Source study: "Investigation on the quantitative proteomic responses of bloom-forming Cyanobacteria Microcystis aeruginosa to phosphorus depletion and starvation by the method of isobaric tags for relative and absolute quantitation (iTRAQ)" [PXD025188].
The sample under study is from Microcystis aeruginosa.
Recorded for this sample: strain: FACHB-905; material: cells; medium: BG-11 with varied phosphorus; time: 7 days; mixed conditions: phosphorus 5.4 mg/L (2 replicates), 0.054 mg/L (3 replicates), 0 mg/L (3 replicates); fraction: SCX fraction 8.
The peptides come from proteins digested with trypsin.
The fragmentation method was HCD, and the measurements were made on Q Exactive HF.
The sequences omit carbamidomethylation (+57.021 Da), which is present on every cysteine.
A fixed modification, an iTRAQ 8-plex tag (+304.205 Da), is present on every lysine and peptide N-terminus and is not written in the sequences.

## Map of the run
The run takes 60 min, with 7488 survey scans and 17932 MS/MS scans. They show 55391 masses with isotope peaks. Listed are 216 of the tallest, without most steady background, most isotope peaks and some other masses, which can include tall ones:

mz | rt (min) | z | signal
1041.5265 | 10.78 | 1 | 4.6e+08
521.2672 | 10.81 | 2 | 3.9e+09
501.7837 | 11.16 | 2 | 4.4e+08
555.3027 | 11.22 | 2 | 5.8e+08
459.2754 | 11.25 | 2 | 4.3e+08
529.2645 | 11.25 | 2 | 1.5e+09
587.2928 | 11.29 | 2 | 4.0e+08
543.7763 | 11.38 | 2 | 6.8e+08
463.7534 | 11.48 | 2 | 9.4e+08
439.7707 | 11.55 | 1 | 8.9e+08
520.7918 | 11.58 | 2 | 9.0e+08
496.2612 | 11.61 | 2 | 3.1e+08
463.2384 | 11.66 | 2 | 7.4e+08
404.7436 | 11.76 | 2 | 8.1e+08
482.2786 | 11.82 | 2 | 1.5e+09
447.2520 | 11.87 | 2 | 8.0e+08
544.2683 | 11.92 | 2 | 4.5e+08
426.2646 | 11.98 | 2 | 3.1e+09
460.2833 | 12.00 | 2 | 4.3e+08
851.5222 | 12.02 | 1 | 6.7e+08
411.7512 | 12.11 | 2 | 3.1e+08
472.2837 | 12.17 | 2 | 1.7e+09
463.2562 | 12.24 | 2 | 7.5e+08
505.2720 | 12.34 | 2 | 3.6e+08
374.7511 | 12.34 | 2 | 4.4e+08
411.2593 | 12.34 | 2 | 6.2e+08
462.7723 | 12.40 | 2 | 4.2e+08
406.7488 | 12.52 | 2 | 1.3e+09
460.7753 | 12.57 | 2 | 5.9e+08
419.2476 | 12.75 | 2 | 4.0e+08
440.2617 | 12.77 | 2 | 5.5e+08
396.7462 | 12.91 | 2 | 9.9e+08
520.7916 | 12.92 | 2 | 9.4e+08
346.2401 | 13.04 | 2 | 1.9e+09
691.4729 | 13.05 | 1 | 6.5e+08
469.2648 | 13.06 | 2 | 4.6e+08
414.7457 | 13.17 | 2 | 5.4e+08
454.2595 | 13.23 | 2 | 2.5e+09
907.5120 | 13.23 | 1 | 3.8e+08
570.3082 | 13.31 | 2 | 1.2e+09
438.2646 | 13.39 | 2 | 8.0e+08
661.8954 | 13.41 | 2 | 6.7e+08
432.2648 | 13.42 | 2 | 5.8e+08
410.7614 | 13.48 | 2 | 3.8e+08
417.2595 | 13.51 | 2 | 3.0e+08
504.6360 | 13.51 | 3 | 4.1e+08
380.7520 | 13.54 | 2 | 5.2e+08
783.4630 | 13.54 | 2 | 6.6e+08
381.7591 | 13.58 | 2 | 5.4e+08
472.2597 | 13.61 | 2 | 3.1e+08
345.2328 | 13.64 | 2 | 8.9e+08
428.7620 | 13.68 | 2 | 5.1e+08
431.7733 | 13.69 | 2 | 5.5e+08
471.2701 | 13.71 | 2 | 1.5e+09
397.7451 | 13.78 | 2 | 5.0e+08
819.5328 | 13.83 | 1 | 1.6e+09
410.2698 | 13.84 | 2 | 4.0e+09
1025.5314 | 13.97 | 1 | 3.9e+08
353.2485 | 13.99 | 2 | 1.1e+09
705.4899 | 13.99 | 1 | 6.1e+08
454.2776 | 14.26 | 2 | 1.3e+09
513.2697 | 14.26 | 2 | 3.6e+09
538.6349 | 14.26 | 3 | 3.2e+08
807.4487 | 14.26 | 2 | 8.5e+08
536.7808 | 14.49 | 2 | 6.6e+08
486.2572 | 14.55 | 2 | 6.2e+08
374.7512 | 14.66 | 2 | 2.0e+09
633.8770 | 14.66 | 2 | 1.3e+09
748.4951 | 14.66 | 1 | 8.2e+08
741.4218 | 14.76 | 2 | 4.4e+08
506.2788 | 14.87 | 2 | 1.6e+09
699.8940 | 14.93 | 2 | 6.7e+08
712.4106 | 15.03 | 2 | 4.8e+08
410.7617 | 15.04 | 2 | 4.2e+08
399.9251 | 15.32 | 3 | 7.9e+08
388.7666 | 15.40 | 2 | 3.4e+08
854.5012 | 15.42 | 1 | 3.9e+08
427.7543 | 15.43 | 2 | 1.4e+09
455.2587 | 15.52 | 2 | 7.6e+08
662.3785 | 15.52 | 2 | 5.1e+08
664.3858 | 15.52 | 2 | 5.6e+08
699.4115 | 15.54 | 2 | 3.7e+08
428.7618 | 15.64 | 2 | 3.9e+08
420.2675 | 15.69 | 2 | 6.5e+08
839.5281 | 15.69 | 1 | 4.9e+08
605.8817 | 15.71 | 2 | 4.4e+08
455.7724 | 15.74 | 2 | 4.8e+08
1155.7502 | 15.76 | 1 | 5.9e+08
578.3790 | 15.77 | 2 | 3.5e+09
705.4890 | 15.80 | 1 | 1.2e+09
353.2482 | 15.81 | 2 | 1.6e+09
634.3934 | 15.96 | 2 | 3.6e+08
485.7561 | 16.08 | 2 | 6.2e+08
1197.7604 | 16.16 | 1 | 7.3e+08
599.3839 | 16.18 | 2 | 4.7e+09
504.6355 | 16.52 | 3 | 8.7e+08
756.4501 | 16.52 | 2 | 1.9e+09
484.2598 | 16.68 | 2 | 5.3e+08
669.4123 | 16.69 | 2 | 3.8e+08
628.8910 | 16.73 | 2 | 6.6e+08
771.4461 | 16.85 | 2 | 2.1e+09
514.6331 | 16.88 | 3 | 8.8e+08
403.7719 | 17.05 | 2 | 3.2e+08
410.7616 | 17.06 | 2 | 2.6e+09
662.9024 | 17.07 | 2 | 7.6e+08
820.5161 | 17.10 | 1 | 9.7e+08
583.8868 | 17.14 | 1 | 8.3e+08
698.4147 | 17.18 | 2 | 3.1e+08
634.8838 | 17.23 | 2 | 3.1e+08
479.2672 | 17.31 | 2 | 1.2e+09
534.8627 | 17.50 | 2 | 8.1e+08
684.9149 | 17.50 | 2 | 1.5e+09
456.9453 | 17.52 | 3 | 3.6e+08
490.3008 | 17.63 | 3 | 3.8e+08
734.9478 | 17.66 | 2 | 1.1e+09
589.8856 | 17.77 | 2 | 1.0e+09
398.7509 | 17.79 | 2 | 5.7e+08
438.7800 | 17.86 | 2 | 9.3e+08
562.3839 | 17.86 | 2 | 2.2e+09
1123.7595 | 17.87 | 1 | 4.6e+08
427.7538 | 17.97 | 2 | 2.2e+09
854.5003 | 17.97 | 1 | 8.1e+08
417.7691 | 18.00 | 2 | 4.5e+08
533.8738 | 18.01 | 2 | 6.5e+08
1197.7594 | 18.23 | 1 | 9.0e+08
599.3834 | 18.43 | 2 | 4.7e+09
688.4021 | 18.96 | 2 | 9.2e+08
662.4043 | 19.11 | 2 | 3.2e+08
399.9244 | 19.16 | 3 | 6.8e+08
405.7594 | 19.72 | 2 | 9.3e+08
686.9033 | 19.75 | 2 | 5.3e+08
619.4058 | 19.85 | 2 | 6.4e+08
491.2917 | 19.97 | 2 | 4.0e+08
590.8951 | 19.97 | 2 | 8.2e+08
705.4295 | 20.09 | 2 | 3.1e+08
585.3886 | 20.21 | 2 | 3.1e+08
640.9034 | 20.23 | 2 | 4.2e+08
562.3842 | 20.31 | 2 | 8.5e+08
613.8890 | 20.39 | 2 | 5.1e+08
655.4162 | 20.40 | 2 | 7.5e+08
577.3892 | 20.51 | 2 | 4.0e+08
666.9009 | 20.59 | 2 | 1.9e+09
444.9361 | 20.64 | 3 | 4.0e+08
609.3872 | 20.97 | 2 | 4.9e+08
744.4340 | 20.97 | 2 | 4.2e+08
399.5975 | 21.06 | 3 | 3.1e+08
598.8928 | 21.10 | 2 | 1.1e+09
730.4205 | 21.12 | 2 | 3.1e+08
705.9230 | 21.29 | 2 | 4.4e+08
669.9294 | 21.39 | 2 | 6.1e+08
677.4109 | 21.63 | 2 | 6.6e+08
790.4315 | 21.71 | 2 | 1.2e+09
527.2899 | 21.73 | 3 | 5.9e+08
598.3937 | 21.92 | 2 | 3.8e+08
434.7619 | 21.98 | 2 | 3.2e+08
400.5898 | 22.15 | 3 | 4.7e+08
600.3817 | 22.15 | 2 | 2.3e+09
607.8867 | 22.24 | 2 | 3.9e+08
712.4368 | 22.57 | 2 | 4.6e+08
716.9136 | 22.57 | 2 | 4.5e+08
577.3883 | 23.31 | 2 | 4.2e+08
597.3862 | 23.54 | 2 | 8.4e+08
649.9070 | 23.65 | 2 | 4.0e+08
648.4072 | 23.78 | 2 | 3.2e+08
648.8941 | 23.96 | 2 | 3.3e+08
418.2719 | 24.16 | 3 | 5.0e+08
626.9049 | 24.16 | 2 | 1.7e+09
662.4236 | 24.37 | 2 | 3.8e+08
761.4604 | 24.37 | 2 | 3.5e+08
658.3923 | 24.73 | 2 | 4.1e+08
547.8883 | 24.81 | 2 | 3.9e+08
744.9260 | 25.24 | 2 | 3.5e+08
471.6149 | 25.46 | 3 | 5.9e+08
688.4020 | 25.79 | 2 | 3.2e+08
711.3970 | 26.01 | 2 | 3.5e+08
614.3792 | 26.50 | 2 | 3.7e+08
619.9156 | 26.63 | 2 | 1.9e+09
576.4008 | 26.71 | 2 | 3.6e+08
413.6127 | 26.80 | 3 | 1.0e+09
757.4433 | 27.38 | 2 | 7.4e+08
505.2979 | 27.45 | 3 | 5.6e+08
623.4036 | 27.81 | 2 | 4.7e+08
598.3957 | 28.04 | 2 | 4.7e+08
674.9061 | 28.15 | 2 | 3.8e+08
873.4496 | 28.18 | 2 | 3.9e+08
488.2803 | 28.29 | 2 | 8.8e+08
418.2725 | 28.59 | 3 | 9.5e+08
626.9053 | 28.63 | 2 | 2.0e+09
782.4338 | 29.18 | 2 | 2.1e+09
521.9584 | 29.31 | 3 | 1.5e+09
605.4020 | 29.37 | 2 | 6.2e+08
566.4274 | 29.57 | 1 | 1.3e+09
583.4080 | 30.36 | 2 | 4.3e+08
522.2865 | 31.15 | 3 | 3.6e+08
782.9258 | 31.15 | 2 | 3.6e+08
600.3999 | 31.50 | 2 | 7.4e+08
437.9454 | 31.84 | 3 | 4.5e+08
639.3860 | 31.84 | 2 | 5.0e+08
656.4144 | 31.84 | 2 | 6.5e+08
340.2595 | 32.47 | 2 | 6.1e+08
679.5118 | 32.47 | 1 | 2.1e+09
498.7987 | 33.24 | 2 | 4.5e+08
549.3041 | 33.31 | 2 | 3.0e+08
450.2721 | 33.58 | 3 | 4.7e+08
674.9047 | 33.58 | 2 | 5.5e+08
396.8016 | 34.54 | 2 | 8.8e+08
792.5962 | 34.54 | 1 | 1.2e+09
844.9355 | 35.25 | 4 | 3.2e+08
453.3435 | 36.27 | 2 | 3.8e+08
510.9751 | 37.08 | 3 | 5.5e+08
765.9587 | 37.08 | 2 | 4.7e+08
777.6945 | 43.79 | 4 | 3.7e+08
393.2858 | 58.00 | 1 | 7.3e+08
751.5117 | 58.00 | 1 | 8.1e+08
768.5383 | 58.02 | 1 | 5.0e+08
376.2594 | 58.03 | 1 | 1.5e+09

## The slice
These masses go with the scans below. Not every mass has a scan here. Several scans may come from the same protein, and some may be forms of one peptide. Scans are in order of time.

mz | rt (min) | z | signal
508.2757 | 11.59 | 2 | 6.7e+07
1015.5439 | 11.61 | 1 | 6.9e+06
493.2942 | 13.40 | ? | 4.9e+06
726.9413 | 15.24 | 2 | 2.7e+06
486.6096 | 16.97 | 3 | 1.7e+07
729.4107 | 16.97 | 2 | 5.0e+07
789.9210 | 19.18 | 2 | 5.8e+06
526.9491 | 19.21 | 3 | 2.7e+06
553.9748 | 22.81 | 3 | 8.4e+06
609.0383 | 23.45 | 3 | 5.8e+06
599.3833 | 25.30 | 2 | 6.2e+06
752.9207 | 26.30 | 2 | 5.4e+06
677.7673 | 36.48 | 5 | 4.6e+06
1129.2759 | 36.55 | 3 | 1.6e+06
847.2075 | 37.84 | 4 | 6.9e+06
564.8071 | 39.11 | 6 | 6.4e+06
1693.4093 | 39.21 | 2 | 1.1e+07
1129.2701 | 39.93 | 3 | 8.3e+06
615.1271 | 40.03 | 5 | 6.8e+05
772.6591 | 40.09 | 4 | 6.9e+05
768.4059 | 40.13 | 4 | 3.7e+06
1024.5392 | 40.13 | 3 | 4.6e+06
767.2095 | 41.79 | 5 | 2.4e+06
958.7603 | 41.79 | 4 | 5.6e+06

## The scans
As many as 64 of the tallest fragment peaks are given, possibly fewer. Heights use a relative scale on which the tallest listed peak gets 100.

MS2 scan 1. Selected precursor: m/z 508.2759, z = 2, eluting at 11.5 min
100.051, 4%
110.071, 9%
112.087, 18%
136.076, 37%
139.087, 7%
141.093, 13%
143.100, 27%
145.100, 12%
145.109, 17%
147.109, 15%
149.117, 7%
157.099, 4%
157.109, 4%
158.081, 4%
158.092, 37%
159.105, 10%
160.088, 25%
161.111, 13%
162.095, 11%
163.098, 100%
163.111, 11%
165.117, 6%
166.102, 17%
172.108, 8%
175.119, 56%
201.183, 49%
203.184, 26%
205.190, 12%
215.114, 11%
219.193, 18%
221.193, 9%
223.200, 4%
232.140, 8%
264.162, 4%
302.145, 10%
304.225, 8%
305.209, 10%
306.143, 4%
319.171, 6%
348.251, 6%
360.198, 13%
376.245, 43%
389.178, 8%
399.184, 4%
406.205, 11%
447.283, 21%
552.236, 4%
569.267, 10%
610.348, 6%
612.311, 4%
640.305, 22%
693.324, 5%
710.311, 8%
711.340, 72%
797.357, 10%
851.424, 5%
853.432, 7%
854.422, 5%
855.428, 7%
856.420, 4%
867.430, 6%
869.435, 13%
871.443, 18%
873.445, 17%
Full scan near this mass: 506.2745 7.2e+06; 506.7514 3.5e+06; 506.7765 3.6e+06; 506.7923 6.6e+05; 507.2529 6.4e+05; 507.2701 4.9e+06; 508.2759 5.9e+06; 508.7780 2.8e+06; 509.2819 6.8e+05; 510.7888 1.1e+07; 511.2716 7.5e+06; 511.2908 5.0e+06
ID: AAYSSGR
Probability: 99%
Other contenders: none close
From: Aldehyde-alcohol dehydrogenase (MAE_49340, B0JW13)
What each peak is:
175.119	y1
376.245	b1
158.092	y1-17
136.076	imm Y
640.305	y6
447.283	b2
112.087	imm R-17
215.114	y2-17
406.205	y4
569.267	y5
305.209	whole tag
302.145	y3-17
389.178	y4-17
232.140	y2
610.348	b3
319.171	y3
348.251	a1
157.109	y1-18
552.236	y5-17

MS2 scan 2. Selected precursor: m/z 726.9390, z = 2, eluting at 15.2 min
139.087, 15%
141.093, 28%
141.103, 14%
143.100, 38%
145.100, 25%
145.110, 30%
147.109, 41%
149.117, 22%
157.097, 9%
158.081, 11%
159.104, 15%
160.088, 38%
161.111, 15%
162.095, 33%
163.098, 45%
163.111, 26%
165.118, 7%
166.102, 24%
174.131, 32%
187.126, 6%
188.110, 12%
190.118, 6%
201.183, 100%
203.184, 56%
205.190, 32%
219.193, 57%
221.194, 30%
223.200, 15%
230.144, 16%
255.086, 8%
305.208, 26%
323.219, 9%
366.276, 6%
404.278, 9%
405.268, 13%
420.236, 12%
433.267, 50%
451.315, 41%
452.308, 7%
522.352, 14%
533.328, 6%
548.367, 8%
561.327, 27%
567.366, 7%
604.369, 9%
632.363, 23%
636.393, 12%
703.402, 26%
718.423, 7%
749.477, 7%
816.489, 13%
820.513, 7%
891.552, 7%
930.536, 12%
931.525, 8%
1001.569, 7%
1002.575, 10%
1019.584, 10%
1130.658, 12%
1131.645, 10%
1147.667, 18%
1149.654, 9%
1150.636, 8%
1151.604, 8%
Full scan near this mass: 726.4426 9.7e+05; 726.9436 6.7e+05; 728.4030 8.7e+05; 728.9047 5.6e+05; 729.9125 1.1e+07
ID: QQAALNAK as its M+1 isotope
Probability: 99%
Other contenders: none close
From: Orc1-like AAA ATPase domain-containing protein (MAE_46110, B0JUI5)
What each peak is:
433.267	b1
451.315	y1
561.327	b2
703.402	b4
305.208	whole tag
632.363	b3
522.352	y2
816.489	b5
636.393	y3
1002.575	y7-17
604.369	a3
1001.569	b7
891.552	y6
820.513	y5
749.477	y4
533.328	a2

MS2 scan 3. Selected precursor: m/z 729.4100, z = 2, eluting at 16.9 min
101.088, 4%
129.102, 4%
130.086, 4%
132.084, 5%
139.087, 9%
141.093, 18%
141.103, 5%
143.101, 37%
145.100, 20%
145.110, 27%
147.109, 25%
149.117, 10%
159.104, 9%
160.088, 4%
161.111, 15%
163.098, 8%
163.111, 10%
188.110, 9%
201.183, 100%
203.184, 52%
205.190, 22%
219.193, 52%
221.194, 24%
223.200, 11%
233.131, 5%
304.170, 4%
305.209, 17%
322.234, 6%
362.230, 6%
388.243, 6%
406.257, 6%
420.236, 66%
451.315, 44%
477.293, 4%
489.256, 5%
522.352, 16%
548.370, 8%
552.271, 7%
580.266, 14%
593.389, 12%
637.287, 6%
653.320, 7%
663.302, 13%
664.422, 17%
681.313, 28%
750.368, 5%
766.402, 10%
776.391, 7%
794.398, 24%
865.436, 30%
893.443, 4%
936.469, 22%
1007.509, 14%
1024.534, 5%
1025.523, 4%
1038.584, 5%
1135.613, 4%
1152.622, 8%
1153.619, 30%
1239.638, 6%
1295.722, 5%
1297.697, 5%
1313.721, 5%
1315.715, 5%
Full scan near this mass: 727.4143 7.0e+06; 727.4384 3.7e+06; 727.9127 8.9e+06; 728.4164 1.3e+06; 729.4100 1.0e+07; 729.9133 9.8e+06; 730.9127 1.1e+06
ID: DCTIAAAK
Probability: 98%
Other contenders: none close
From: Aldehyde-alcohol dehydrogenase (MAE_49340, B0JW13)
What each peak is:
420.236	b1
451.315	y1
865.436	b5
681.313	b3
794.398	b4
936.469	b6
305.209	whole tag
664.422	y4
522.352	y2
580.266	b2
1007.509	b7
663.302	b3-18
593.389	y3
766.402	a4
653.320	a3
776.391	b4-18
552.271	a2
1038.584	y7

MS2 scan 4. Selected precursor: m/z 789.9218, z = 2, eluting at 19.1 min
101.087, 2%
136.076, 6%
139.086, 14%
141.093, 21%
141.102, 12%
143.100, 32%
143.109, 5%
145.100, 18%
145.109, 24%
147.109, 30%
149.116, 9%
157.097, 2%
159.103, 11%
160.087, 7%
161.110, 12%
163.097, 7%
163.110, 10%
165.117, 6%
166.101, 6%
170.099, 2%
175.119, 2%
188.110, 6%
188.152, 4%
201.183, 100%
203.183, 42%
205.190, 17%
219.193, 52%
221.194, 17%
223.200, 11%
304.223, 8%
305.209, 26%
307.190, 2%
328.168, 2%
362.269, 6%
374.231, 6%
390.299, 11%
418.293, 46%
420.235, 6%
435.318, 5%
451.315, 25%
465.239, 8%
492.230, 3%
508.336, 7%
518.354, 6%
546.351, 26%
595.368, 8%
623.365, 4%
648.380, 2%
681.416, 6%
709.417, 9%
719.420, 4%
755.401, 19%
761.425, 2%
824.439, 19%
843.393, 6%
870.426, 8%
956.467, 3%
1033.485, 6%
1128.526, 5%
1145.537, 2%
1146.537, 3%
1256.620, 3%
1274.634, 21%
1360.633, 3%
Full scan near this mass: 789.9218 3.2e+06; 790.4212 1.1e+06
ID: LQYN[Deamidated]CSGK
Probability: 99%
Other contenders: none close
From: L-asparaginase II (MAE_05540, B0JP65)
What each peak is:
418.293	b1
546.351	b2
305.209	whole tag
451.315	y1
755.401	y4
824.439	b4
390.299	a1
709.417	b3
870.426	y5
595.368	y3
508.336	y2
136.076	imm Y
518.354	a2
1033.485	y6
681.416	a3
1128.526	b7

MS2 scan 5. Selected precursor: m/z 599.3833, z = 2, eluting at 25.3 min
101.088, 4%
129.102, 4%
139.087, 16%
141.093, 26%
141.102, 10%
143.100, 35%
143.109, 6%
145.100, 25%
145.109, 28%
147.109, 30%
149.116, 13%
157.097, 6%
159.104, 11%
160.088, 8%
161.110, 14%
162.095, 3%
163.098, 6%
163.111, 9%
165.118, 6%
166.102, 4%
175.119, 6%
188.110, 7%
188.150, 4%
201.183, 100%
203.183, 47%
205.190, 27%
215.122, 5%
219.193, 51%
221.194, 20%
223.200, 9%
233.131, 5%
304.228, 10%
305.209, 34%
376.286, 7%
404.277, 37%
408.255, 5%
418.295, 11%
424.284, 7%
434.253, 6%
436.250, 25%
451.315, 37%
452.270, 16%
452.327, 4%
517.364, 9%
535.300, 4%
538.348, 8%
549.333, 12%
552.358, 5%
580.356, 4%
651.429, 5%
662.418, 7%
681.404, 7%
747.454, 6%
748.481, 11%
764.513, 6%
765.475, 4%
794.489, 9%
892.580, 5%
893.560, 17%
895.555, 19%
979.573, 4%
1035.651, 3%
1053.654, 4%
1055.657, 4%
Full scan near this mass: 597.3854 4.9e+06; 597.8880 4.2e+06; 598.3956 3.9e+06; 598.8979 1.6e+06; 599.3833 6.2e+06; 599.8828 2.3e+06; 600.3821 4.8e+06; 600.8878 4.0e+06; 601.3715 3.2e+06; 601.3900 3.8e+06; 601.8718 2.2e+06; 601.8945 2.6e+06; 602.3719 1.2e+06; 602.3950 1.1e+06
ID: no peptide assigned

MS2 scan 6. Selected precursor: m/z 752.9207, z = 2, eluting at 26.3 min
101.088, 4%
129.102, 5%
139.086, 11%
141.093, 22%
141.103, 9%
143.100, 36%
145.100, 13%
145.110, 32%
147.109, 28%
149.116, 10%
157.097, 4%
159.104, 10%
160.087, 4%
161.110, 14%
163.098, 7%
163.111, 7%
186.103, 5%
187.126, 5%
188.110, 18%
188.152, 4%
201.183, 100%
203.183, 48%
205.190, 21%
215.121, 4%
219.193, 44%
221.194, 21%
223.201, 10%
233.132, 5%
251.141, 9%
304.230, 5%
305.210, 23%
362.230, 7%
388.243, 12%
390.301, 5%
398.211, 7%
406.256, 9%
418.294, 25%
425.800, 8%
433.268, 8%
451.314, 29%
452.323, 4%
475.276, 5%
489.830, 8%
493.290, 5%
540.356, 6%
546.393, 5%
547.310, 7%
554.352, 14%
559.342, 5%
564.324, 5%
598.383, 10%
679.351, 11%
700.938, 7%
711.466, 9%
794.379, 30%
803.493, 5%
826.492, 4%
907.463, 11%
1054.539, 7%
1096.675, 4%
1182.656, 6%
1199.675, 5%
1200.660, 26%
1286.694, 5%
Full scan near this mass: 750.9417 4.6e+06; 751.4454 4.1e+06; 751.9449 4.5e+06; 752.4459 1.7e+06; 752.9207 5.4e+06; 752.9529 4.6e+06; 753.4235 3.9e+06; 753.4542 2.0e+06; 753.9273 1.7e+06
ID: TSADDLFK
Probability: 95%
Other contenders: none close
From: Orc1-like AAA ATPase domain-containing protein (MAE_46110, B0JUI5)
What each peak is:
794.379	b5
451.314	y1
305.210	whole tag
679.351	b4
907.463	b6
598.383	y2
406.256	b1
711.466	y3
1054.539	b7
475.276	b2-18
493.290	b2
564.324	b3
826.492	y4

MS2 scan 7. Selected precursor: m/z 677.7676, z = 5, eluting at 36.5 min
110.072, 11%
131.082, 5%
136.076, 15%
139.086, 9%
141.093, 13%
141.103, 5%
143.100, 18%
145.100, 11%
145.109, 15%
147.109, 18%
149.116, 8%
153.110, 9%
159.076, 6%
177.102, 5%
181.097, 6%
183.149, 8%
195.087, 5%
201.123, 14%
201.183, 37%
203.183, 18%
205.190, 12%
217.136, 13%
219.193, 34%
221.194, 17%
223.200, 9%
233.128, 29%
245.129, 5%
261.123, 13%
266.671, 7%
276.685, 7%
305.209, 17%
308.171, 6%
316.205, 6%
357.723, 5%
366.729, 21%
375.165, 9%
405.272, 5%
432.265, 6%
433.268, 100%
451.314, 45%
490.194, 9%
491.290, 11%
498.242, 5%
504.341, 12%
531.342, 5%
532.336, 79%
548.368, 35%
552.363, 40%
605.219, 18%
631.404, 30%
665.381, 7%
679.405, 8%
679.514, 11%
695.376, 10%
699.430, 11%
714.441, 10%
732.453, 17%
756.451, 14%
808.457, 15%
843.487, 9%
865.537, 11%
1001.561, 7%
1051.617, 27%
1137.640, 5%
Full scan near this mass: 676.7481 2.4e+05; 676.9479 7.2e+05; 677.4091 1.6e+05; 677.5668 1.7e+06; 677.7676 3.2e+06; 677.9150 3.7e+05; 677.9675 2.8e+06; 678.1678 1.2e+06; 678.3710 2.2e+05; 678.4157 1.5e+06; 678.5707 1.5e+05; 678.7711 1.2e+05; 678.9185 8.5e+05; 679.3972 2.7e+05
ID: QVVTPYNDDPFIGHLATPISASGFTK as its M+1 isotope
Probability: 85%
Other contenders: QVVTPYN[Deamidated]DDPFIGHLATPISASGFTK, probability 5%
Either deamidation, or the instrument picked a heavier isotope.
From: Photosystem I reaction center subunit XI (psaL, B0JT88)
What each peak is, taking the likeliest candidate:
433.268	b1
532.336	b2
451.314	y1
552.363	y2
631.404	b3
233.128	internal-PY-28
605.219	internal-PYNDD
305.209	whole tag
732.453	b4
808.457	y13-18^2
136.076	imm Y
756.451	y4
201.123	internal-VT
261.123	internal-PY
504.341	a2
110.072	imm H
699.430	y3
714.441	b4-18
490.194	internal-PYND
843.487	y5
375.165	internal-PYN
1001.561	y7
276.685	y2^2
308.171	internal-IGH
159.076	internal-SA
405.272	a1
245.129	internal-PF
131.082	internal-SA-28
195.087	internal-GH

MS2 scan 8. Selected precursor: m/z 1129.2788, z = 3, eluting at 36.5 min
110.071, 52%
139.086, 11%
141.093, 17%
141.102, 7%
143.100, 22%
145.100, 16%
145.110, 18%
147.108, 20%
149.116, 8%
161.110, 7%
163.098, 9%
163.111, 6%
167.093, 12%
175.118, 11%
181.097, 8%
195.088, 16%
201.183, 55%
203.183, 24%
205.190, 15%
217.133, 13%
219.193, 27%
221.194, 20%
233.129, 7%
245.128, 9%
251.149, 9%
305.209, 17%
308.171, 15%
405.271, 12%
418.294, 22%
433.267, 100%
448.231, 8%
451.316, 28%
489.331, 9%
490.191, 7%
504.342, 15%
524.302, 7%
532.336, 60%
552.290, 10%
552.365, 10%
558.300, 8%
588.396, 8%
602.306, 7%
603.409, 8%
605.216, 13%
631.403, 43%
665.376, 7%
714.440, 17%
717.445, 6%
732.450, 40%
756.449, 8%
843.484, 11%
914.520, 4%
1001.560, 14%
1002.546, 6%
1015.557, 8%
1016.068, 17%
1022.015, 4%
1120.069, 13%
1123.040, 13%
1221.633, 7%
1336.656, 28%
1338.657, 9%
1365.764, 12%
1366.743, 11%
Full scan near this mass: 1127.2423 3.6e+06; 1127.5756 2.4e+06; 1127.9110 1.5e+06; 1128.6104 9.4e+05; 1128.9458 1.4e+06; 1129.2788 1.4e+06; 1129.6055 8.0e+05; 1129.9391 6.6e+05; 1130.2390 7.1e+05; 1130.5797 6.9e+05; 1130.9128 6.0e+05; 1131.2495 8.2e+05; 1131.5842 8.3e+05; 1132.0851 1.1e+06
ID: QVVTPYNDDPFIGHLATPISASGFTK as its M+2 isotope
Probability: 90%
Other contenders: none close
From: Photosystem I reaction center subunit XI (psaL, B0JT88)
What each peak is:
433.267	b1
532.336	b2
110.071	imm H
631.403	b3
732.450	b4
451.316	y1
1336.656	b9
1016.068	y17-17^2
305.209	whole tag
714.440	b4-18
195.088	internal-GH
308.171	internal-IGH
504.342	a2
1001.560	y7
217.133	internal-PF-28
605.216	internal-PYNDD
1365.764	y11-18
405.271	a1
167.093	internal-GH-28
1366.743	y11-17
843.484	y5
552.365	y2
552.290	internal-PFIGH
245.128	internal-PF
251.149	internal-HL
756.449	y4
1015.557	y17-18^2
603.409	a3
665.376	internal-PFIGHL
490.191	internal-PYND
1221.633	b8
914.520	y6

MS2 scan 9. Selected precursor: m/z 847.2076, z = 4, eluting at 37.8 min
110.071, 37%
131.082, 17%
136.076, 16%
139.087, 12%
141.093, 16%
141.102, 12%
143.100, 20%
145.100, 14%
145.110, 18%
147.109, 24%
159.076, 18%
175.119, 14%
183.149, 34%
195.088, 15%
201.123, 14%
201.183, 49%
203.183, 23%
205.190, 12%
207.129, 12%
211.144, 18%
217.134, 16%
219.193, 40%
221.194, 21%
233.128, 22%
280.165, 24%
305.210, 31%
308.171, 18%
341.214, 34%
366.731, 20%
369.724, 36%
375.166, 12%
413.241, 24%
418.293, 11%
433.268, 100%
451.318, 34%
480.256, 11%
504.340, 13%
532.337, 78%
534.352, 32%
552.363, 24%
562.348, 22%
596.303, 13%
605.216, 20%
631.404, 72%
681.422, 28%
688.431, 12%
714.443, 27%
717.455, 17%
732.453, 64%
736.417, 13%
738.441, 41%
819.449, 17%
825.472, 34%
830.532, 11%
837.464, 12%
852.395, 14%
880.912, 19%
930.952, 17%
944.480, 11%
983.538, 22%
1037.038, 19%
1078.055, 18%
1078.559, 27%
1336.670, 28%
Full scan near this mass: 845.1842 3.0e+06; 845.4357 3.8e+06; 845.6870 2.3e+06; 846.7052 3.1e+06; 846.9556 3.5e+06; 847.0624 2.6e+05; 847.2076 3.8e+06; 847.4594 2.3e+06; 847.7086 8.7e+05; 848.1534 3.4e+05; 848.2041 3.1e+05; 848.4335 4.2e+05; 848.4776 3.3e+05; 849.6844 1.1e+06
ID: QVVTPYNDDPFIGHLATPISASGFTK as its M+2 isotope
Probability: 90%
Other contenders: none close
From: Photosystem I reaction center subunit XI (psaL, B0JT88)
What each peak is:
433.268	b1
532.337	b2
631.404	b3
732.453	b4
738.441	y4-18
110.071	imm H
369.724	y4-18^2
183.149	internal-PI-28
451.318	y1
825.472	y5-18
341.214	y3-18^2
534.352	y2-18
305.210	whole tag
681.422	y3-18
1336.670	b9
714.443	b4-18
1078.559	b17-17^2
413.241	y5-18^2
552.363	y2
983.538	y7-18
605.216	internal-PYNDD
159.076	internal-SA
1078.055	b17-18^2
308.171	internal-IGH
211.144	internal-PI
131.082	internal-SA-28
136.076	imm Y
195.088	internal-GH
201.123	internal-VT
504.340	a2
837.464	y14-17^2
375.166	internal-PYN
944.480	b14^2

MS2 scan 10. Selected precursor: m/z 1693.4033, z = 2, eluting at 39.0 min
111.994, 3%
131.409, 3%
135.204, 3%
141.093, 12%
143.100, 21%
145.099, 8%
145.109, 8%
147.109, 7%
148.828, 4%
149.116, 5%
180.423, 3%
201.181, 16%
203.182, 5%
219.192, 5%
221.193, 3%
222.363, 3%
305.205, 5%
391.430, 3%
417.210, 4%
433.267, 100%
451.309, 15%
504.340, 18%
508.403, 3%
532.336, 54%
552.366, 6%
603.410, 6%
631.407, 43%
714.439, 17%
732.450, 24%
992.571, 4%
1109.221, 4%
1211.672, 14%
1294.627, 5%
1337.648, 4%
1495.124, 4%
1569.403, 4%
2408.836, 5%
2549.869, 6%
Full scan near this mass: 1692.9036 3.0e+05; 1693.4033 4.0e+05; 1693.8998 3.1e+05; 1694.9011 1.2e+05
ID: QVVTPYN[Deamidated]DDPFIGHLATPISASGFTK as its M+1 isotope
Probability: 60%
Other contenders: QVVTPYNDDPFIGHLATPISASGFTK as its M+2 isotope, probability 30%
Either deamidation, or the instrument picked a heavier isotope.
From: Photosystem I reaction center subunit XI (psaL, B0JT88)
What each peak is, taking the likeliest candidate:
433.267	b1
532.336	b2
631.407	b3
732.450	b4
504.340	a2
714.439	b4-18
451.309	y1
1211.672	y9
603.410	a3
552.366	y2
992.571	b6
1337.648	b9

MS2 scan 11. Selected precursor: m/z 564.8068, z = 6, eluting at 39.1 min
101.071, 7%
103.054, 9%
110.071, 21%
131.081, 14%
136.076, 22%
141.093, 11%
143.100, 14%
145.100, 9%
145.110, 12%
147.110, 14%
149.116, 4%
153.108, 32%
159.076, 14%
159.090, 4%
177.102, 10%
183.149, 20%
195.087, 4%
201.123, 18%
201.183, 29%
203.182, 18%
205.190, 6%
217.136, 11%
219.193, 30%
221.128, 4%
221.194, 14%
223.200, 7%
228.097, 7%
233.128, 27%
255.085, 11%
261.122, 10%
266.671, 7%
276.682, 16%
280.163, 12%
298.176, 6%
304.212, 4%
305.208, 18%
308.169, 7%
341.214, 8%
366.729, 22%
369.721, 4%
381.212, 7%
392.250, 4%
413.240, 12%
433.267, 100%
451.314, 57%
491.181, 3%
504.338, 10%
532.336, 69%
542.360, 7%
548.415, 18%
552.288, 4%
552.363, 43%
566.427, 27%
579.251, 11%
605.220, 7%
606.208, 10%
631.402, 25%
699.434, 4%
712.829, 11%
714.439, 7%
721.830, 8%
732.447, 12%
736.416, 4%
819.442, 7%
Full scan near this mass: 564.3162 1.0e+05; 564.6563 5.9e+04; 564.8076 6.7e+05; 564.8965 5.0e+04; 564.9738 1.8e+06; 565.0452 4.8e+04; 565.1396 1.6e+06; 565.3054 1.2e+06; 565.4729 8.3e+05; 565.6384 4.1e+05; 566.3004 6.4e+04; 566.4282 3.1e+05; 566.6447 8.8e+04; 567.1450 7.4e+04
ID: QVVTPYNDDPFIGHLATPISASGFTK
Probability: 90%
Other contenders: none close
From: Photosystem I reaction center subunit XI (psaL, B0JT88)
What each peak is:
433.267	b1
532.336	b2
451.314	y1
552.363	y2
233.128	internal-PY-28
631.402	b3
136.076	imm Y
110.071	imm H
305.208	whole tag
201.123	internal-VT
276.682	y2^2
131.081	internal-SA-28
159.076	internal-SA
732.447	b4
280.163	internal-VTP-18
413.240	y5-18^2
504.338	a2
261.122	internal-PY
341.214	y3-18^2
308.169	internal-IGH
714.439	b4-18
101.071	imm Q
298.176	internal-VTP
699.434	y3
369.721	y4-18^2
552.288	internal-PFIGH
195.087	internal-GH

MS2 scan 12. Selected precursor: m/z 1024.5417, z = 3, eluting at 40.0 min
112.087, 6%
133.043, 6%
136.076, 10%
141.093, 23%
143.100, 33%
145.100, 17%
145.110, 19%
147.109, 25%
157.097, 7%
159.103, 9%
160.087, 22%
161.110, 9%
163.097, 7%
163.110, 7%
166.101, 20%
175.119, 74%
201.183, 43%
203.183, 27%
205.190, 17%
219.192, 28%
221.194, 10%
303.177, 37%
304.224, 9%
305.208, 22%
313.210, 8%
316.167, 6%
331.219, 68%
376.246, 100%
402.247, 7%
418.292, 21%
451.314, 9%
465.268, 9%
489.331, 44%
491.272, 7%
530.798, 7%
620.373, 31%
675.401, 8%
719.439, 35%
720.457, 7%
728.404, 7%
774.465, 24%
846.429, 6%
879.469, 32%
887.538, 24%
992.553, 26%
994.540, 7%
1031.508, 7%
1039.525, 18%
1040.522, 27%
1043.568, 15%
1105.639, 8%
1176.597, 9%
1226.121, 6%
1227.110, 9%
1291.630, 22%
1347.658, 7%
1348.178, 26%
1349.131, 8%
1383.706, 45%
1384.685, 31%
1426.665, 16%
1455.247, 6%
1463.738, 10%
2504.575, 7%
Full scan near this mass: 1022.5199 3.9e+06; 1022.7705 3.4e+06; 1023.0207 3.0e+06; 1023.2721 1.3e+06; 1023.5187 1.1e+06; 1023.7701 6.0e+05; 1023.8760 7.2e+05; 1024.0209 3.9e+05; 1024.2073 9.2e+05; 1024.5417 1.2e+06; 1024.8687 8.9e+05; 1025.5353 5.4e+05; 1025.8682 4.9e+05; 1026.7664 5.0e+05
ID: ALMVCIPTTSGTGSEVTPFAVVTDRR as its M+2 isotope
Probability: 90%
Other contenders: none close
From: Aldehyde-alcohol dehydrogenase (MAE_49340, B0JW13)
What each peak is:
376.246	b1
175.119	y1
331.219	y2
489.331	b2
719.439	b4
879.469	b5
620.373	b3
992.553	b6
1039.525	y20^2
1043.568	y9-17
313.210	y2-18
728.404	y6-17
1347.658	y25^2
530.798	y9^2
846.429	y16^2
133.043	imm C(cam)
316.167	internal-PFA
112.087	imm R-17

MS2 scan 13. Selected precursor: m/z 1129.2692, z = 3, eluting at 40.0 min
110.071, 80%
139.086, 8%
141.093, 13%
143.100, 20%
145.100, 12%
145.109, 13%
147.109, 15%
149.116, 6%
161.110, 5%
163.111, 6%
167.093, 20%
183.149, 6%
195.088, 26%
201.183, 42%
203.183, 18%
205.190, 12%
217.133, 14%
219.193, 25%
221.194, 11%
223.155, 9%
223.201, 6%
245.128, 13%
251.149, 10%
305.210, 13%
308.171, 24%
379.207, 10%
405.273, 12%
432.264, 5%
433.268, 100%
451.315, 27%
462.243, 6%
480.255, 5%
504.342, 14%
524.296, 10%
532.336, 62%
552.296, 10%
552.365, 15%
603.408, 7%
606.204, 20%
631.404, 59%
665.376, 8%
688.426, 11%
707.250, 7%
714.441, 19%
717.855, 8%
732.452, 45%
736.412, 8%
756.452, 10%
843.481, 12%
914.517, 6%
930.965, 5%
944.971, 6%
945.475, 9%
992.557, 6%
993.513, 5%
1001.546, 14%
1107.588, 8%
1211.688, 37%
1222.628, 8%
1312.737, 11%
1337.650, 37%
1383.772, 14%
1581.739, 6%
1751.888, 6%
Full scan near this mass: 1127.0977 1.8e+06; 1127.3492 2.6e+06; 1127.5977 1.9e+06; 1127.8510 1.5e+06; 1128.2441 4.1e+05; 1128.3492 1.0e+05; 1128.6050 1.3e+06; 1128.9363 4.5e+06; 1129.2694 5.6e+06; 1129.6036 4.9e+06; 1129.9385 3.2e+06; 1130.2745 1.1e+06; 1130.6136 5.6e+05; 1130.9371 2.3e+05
ID: QVVTPYN[Deamidated]DDPFIGHLATPISASGFTK as its M+1 isotope
Probability: 90%
Other contenders: none close
From: Photosystem I reaction center subunit XI (psaL, B0JT88)
What each peak is:
433.268	b1
110.071	imm H
532.336	b2
631.404	b3
732.452	b4
1211.688	y9
1337.650	b9
451.315	y1
195.088	internal-GH
308.171	internal-IGH
167.093	internal-GH-28
606.204	internal-PYN[Deamidated]DD
714.441	b4-18
552.365	y2
217.133	internal-PF-28
504.342	a2
1383.772	y11
1001.546	y7
305.210	whole tag
245.128	internal-PF
843.481	y5
405.273	a1
1312.737	y10
379.207	internal-GHLA
756.452	y4
251.149	internal-HL
223.155	internal-HL-28
945.475	b14^2 13C
1107.588	b7
1222.628	b8
665.376	internal-PFIGHL
603.408	a3
914.517	y6
944.971	b14^2
1751.888	b13
992.557	b6
1581.739	b11

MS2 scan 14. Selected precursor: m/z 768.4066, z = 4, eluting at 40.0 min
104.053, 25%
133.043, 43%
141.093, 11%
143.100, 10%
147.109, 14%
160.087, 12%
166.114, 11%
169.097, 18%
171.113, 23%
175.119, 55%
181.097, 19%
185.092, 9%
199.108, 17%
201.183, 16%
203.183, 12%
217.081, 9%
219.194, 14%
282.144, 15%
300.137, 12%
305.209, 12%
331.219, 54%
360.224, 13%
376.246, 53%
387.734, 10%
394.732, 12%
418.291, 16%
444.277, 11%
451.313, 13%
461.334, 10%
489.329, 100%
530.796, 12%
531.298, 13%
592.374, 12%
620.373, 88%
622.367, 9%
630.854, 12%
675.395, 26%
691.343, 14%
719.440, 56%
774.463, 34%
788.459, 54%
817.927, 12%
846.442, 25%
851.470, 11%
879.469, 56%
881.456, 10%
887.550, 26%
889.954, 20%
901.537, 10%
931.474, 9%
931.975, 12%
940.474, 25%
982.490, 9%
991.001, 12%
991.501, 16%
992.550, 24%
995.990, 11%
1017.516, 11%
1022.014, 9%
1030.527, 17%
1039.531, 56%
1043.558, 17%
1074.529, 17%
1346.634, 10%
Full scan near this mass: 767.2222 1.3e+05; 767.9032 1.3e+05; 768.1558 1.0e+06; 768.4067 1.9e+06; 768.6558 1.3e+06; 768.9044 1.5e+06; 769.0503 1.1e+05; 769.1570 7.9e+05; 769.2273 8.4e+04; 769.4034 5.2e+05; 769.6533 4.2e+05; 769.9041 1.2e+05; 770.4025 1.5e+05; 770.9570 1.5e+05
ID: ALMVCIPTTSGTGSEVTPFAVVTDRR as its M+1 isotope
Probability: 99%
Other contenders: none close
From: Aldehyde-alcohol dehydrogenase (MAE_49340, B0JW13)
What each peak is:
489.329	b2
620.373	b3
719.440	b4
1039.531	y20^2
879.469	b5
175.119	y1
331.219	y2
376.246	b1
133.043	imm C(cam)
104.053	imm M
846.442	y16^2
940.474	y18^2
992.550	b6
171.113	internal-AV
889.954	y17^2
181.097	internal-PT-18
1030.527	y20-18^2
1043.558	y9-17
199.108	internal-PT
991.501	y19^2 13C
531.298	y9^2 13C
530.796	y9^2
592.374	a3
630.854	y11^2
991.001	y19^2
931.975	y18-17^2
817.927	y15^2
166.114	y2^2
851.470	a5
461.334	a2
931.474	y18-18^2
982.490	y19-17^2
217.081	internal-SE

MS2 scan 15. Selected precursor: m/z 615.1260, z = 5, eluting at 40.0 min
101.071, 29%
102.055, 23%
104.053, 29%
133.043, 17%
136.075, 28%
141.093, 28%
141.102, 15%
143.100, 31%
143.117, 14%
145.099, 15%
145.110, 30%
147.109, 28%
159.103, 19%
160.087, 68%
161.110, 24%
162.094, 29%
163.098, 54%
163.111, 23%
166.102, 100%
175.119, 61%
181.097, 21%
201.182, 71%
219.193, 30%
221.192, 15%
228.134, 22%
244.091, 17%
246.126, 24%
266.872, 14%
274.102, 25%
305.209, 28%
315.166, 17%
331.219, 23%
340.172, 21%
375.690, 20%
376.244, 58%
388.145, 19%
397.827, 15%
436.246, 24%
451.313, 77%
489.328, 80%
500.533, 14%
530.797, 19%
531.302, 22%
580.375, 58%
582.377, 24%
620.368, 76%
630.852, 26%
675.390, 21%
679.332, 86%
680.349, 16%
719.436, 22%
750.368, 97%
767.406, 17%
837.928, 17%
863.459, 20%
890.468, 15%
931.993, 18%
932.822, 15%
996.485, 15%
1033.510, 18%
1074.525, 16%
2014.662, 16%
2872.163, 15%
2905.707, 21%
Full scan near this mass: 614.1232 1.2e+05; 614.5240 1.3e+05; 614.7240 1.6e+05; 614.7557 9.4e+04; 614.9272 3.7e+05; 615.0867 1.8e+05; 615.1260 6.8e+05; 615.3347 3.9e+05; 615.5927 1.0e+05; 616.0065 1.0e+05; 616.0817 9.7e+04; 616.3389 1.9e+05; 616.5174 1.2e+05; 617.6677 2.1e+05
ID: ALMVCIPTTSGTGSEVTPFAVVTDRR as its M+2 isotope
Probability: 90%
Other contenders: none close
From: Aldehyde-alcohol dehydrogenase (MAE_49340, B0JW13)
What each peak is:
489.328	b2
620.368	b3
175.119	y1
376.244	b1
104.053	imm M
305.209	whole tag
630.852	y11^2
274.102	internal-GSE
331.219	y2
102.055	imm E
719.436	b4
531.302	y9^2 13C
530.797	y9^2
767.406	y14^2
133.043	imm C(cam)
837.928	y16-17^2
315.166	y5-17^2

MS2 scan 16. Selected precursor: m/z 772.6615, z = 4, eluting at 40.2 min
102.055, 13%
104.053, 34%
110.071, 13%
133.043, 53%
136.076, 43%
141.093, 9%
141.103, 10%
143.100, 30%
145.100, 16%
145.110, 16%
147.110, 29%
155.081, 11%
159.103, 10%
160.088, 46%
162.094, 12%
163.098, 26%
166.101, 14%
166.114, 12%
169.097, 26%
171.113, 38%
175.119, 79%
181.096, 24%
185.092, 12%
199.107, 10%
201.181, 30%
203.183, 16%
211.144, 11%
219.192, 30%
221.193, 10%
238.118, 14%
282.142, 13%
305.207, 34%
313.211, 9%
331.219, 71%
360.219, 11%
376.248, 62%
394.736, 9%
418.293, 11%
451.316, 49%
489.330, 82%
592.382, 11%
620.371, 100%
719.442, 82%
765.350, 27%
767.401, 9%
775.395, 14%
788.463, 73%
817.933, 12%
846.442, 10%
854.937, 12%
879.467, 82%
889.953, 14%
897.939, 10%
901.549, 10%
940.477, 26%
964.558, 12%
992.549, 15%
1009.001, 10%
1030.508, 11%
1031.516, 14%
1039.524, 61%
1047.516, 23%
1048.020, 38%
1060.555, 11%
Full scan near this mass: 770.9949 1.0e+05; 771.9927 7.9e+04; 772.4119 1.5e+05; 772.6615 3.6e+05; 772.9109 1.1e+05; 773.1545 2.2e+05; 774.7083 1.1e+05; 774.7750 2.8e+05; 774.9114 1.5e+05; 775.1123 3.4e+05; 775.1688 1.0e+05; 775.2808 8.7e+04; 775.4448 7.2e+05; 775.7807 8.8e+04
ID: ALMVCIP[Oxidation]TTSGTGSEVTPFAVVTDRR as its M+2 isotope
Probability: 90%
Other contenders: none close
From: Aldehyde-alcohol dehydrogenase (MAE_49340, B0JW13)
What each peak is:
620.371	b3
489.330	b2
879.467	b5
719.442	b4
175.119	y1
331.219	y2
376.248	b1
133.043	imm C(cam)
1048.020	y20^2 13C
171.113	internal-AV
104.053	imm M
940.477	y18^2
181.096	internal-TP-18
1047.516	y20^2
992.549	b6
889.953	y17^2
102.055	imm E
817.933	y15^2
964.558	a6
166.114	y2^2
592.382	a3
846.442	y16^2
199.107	internal-TP
767.401	y14^2
313.211	y2-18

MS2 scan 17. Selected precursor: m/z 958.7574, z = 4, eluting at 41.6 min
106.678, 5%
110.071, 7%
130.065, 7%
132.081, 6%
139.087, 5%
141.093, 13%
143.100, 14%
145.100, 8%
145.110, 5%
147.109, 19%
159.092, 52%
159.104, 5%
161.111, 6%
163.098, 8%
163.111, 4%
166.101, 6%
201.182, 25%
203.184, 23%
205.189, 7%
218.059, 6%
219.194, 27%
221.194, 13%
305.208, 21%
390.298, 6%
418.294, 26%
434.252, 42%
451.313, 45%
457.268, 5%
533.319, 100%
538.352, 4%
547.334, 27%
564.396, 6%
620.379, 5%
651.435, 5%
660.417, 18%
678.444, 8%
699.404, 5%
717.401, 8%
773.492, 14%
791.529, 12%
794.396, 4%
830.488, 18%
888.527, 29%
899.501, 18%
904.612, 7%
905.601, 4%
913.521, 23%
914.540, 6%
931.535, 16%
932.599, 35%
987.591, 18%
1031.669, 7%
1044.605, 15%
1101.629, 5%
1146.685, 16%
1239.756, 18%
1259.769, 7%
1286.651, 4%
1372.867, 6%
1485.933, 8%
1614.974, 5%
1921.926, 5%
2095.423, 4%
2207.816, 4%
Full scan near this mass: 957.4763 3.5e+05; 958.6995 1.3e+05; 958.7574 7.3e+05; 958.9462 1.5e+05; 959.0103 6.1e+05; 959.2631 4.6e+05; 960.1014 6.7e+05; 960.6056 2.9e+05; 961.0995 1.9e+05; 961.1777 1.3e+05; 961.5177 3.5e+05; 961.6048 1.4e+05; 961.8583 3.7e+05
ID: LDPSLTLGCGTWGGNSISENVEPTHLLNIK as its M+1 isotope
Probability: 70%
Other contenders: LDPSLTLGCGTWGGN[Deamidated]SISENVEPTHLLNIK, probability 20%
Either deamidation, or the instrument picked a heavier isotope.
From: Aldehyde-alcohol dehydrogenase (MAE_49340, B0JW13)
What each peak is, taking the likeliest candidate:
533.319	b2
159.092	imm W
451.313	y1
418.294	b1
913.521	b6-18
305.208	whole tag
830.488	b5
899.501	y13^2
1239.756	y8
931.535	b6
1044.605	b7
791.529	y4
678.444	y3
717.401	b4
110.071	imm H
904.612	y5
564.396	y2
218.059	internal-GC
390.298	a1
699.404	b4-18
1101.629	b8
620.379	y8^2

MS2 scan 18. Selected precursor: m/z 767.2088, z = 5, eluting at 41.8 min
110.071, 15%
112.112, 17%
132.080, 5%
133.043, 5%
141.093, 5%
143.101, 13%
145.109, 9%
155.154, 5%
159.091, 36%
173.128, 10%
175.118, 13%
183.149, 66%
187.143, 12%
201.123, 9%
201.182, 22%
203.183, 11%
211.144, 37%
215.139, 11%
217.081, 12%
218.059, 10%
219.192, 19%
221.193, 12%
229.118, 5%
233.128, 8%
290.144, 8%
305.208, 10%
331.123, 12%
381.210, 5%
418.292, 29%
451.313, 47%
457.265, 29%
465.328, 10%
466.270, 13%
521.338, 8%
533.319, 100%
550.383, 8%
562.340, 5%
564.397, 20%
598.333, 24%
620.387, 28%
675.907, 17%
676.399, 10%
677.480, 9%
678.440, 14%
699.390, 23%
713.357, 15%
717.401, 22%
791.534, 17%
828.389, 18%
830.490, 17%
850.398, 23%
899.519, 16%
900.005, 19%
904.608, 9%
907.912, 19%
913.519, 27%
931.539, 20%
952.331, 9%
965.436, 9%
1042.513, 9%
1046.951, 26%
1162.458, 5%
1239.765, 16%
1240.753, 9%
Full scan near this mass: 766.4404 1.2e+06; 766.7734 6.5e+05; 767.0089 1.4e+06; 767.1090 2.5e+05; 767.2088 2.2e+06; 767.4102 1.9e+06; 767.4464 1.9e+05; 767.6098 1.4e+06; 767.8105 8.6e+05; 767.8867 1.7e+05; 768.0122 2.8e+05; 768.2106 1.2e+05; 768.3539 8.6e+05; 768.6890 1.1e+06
ID: LDPSLTLGCGTWGGNSISENVEPTHLLNIK as its M+1 isotope
Probability: 65%
Other contenders: LDPSLTLGCGTWGGNSISEN[Deamidated]VEPTHLLNIK, probability 15%; LDPSLTLGCGTWGGN[Deamidated]SISENVEPTHLLNIK, probability 5%; none of these, probability 15%
From: Aldehyde-alcohol dehydrogenase (MAE_49340, B0JW13)
What each peak is, taking the likeliest candidate:
533.319	b2
451.313	y1
159.091	imm W
418.292	b1
620.387	y8^2
913.519	b6-18
699.390	b4-18
717.401	b4
931.539	b6
564.397	y2
675.907	y9-18^2
830.490	b5
791.534	y4
1239.765	y8
110.071	imm H
678.440	y3
187.143	internal-LT-28
331.123	internal-SEN
217.081	internal-SE
215.139	internal-LT
676.399	y9-17^2
173.128	internal-SL-28
218.059	internal-GC
904.608	y5
201.123	internal-SL
521.338	y6^2
133.043	imm C(cam)
229.118	internal-VE

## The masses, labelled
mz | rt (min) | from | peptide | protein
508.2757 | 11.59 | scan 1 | AAYSSGR | Aldehyde-alcohol dehydrogenase (B0JW13)
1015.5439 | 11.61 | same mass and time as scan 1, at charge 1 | AAYSSGR | Aldehyde-alcohol dehydrogenase (B0JW13)
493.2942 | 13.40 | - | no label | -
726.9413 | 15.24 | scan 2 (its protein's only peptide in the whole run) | QQAALNAK as its M+1 isotope | Orc1-like AAA ATPase domain-containing protein (B0JUI5) (rests on one peptide)
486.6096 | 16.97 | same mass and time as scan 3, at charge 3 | DCTIAAAK | Aldehyde-alcohol dehydrogenase (B0JW13)
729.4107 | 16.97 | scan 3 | DCTIAAAK | Aldehyde-alcohol dehydrogenase (B0JW13)
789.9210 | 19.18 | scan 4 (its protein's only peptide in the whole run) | LQYN[Deamidated]CSGK | L-asparaginase II (B0JP65) (rests on one peptide)
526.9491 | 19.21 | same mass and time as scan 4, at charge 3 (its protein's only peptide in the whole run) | LQYN[Deamidated]CSGK | L-asparaginase II (B0JP65) (rests on one peptide)
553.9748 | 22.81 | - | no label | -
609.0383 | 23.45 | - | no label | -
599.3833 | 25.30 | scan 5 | no label | -
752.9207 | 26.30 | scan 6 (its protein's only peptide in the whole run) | TSADDLFK | Orc1-like AAA ATPase domain-containing protein (B0JUI5) (rests on one peptide)
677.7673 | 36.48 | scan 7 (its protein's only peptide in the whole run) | QVVTPYNDDPFIGHLATPISASGFTK as its M+1 isotope | psaL (rests on one peptide)
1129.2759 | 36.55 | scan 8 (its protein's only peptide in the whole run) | QVVTPYNDDPFIGHLATPISASGFTK as its M+2 isotope | psaL (rests on one peptide)
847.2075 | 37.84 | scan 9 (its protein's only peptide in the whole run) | QVVTPYNDDPFIGHLATPISASGFTK as its M+2 isotope | psaL (rests on one peptide)
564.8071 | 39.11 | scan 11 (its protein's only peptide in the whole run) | QVVTPYNDDPFIGHLATPISASGFTK | psaL (rests on one peptide)
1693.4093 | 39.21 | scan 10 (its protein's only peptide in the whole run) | QVVTPYN[Deamidated]DDPFIGHLATPISASGFTK as its M+1 isotope (uncertain) | psaL (rests on one peptide)
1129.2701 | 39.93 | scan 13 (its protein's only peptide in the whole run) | QVVTPYN[Deamidated]DDPFIGHLATPISASGFTK as its M+1 isotope | psaL (rests on one peptide)
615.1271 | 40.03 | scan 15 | ALMVCIPTTSGTGSEVTPFAVVTDRR as its M+2 isotope | Aldehyde-alcohol dehydrogenase (B0JW13)
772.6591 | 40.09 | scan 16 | ALMVCIP[Oxidation]TTSGTGSEVTPFAVVTDRR as its M+2 isotope | Aldehyde-alcohol dehydrogenase (B0JW13)
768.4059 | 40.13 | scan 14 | ALMVCIPTTSGTGSEVTPFAVVTDRR as its M+1 isotope | Aldehyde-alcohol dehydrogenase (B0JW13)
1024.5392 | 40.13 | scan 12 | ALMVCIPTTSGTGSEVTPFAVVTDRR as its M+2 isotope | Aldehyde-alcohol dehydrogenase (B0JW13)
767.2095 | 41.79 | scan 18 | LDPSLTLGCGTWGGNSISENVEPTHLLNIK as its M+1 isotope (modification uncertain) | Aldehyde-alcohol dehydrogenase (B0JW13)
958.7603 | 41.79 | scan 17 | LDPSLTLGCGTWGGNSISENVEPTHLLNIK as its M+1 isotope (uncertain) | Aldehyde-alcohol dehydrogenase (B0JW13)

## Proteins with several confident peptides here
- Scans 1, 3, 12, 14, 15, 16, 17 and 18: 4 peptides of Aldehyde-alcohol dehydrogenase (MAE_49340, B0JW13). These scans cover residues 144-151, 201-207, 412-441 and 587-612 of its 888 residues.
- Scans 2 and 6: 2 peptides of Orc1-like AAA ATPase domain-containing protein (MAE_46110, B0JUI5). These scans cover residues 2-9 and 338-345 of its 413 residues.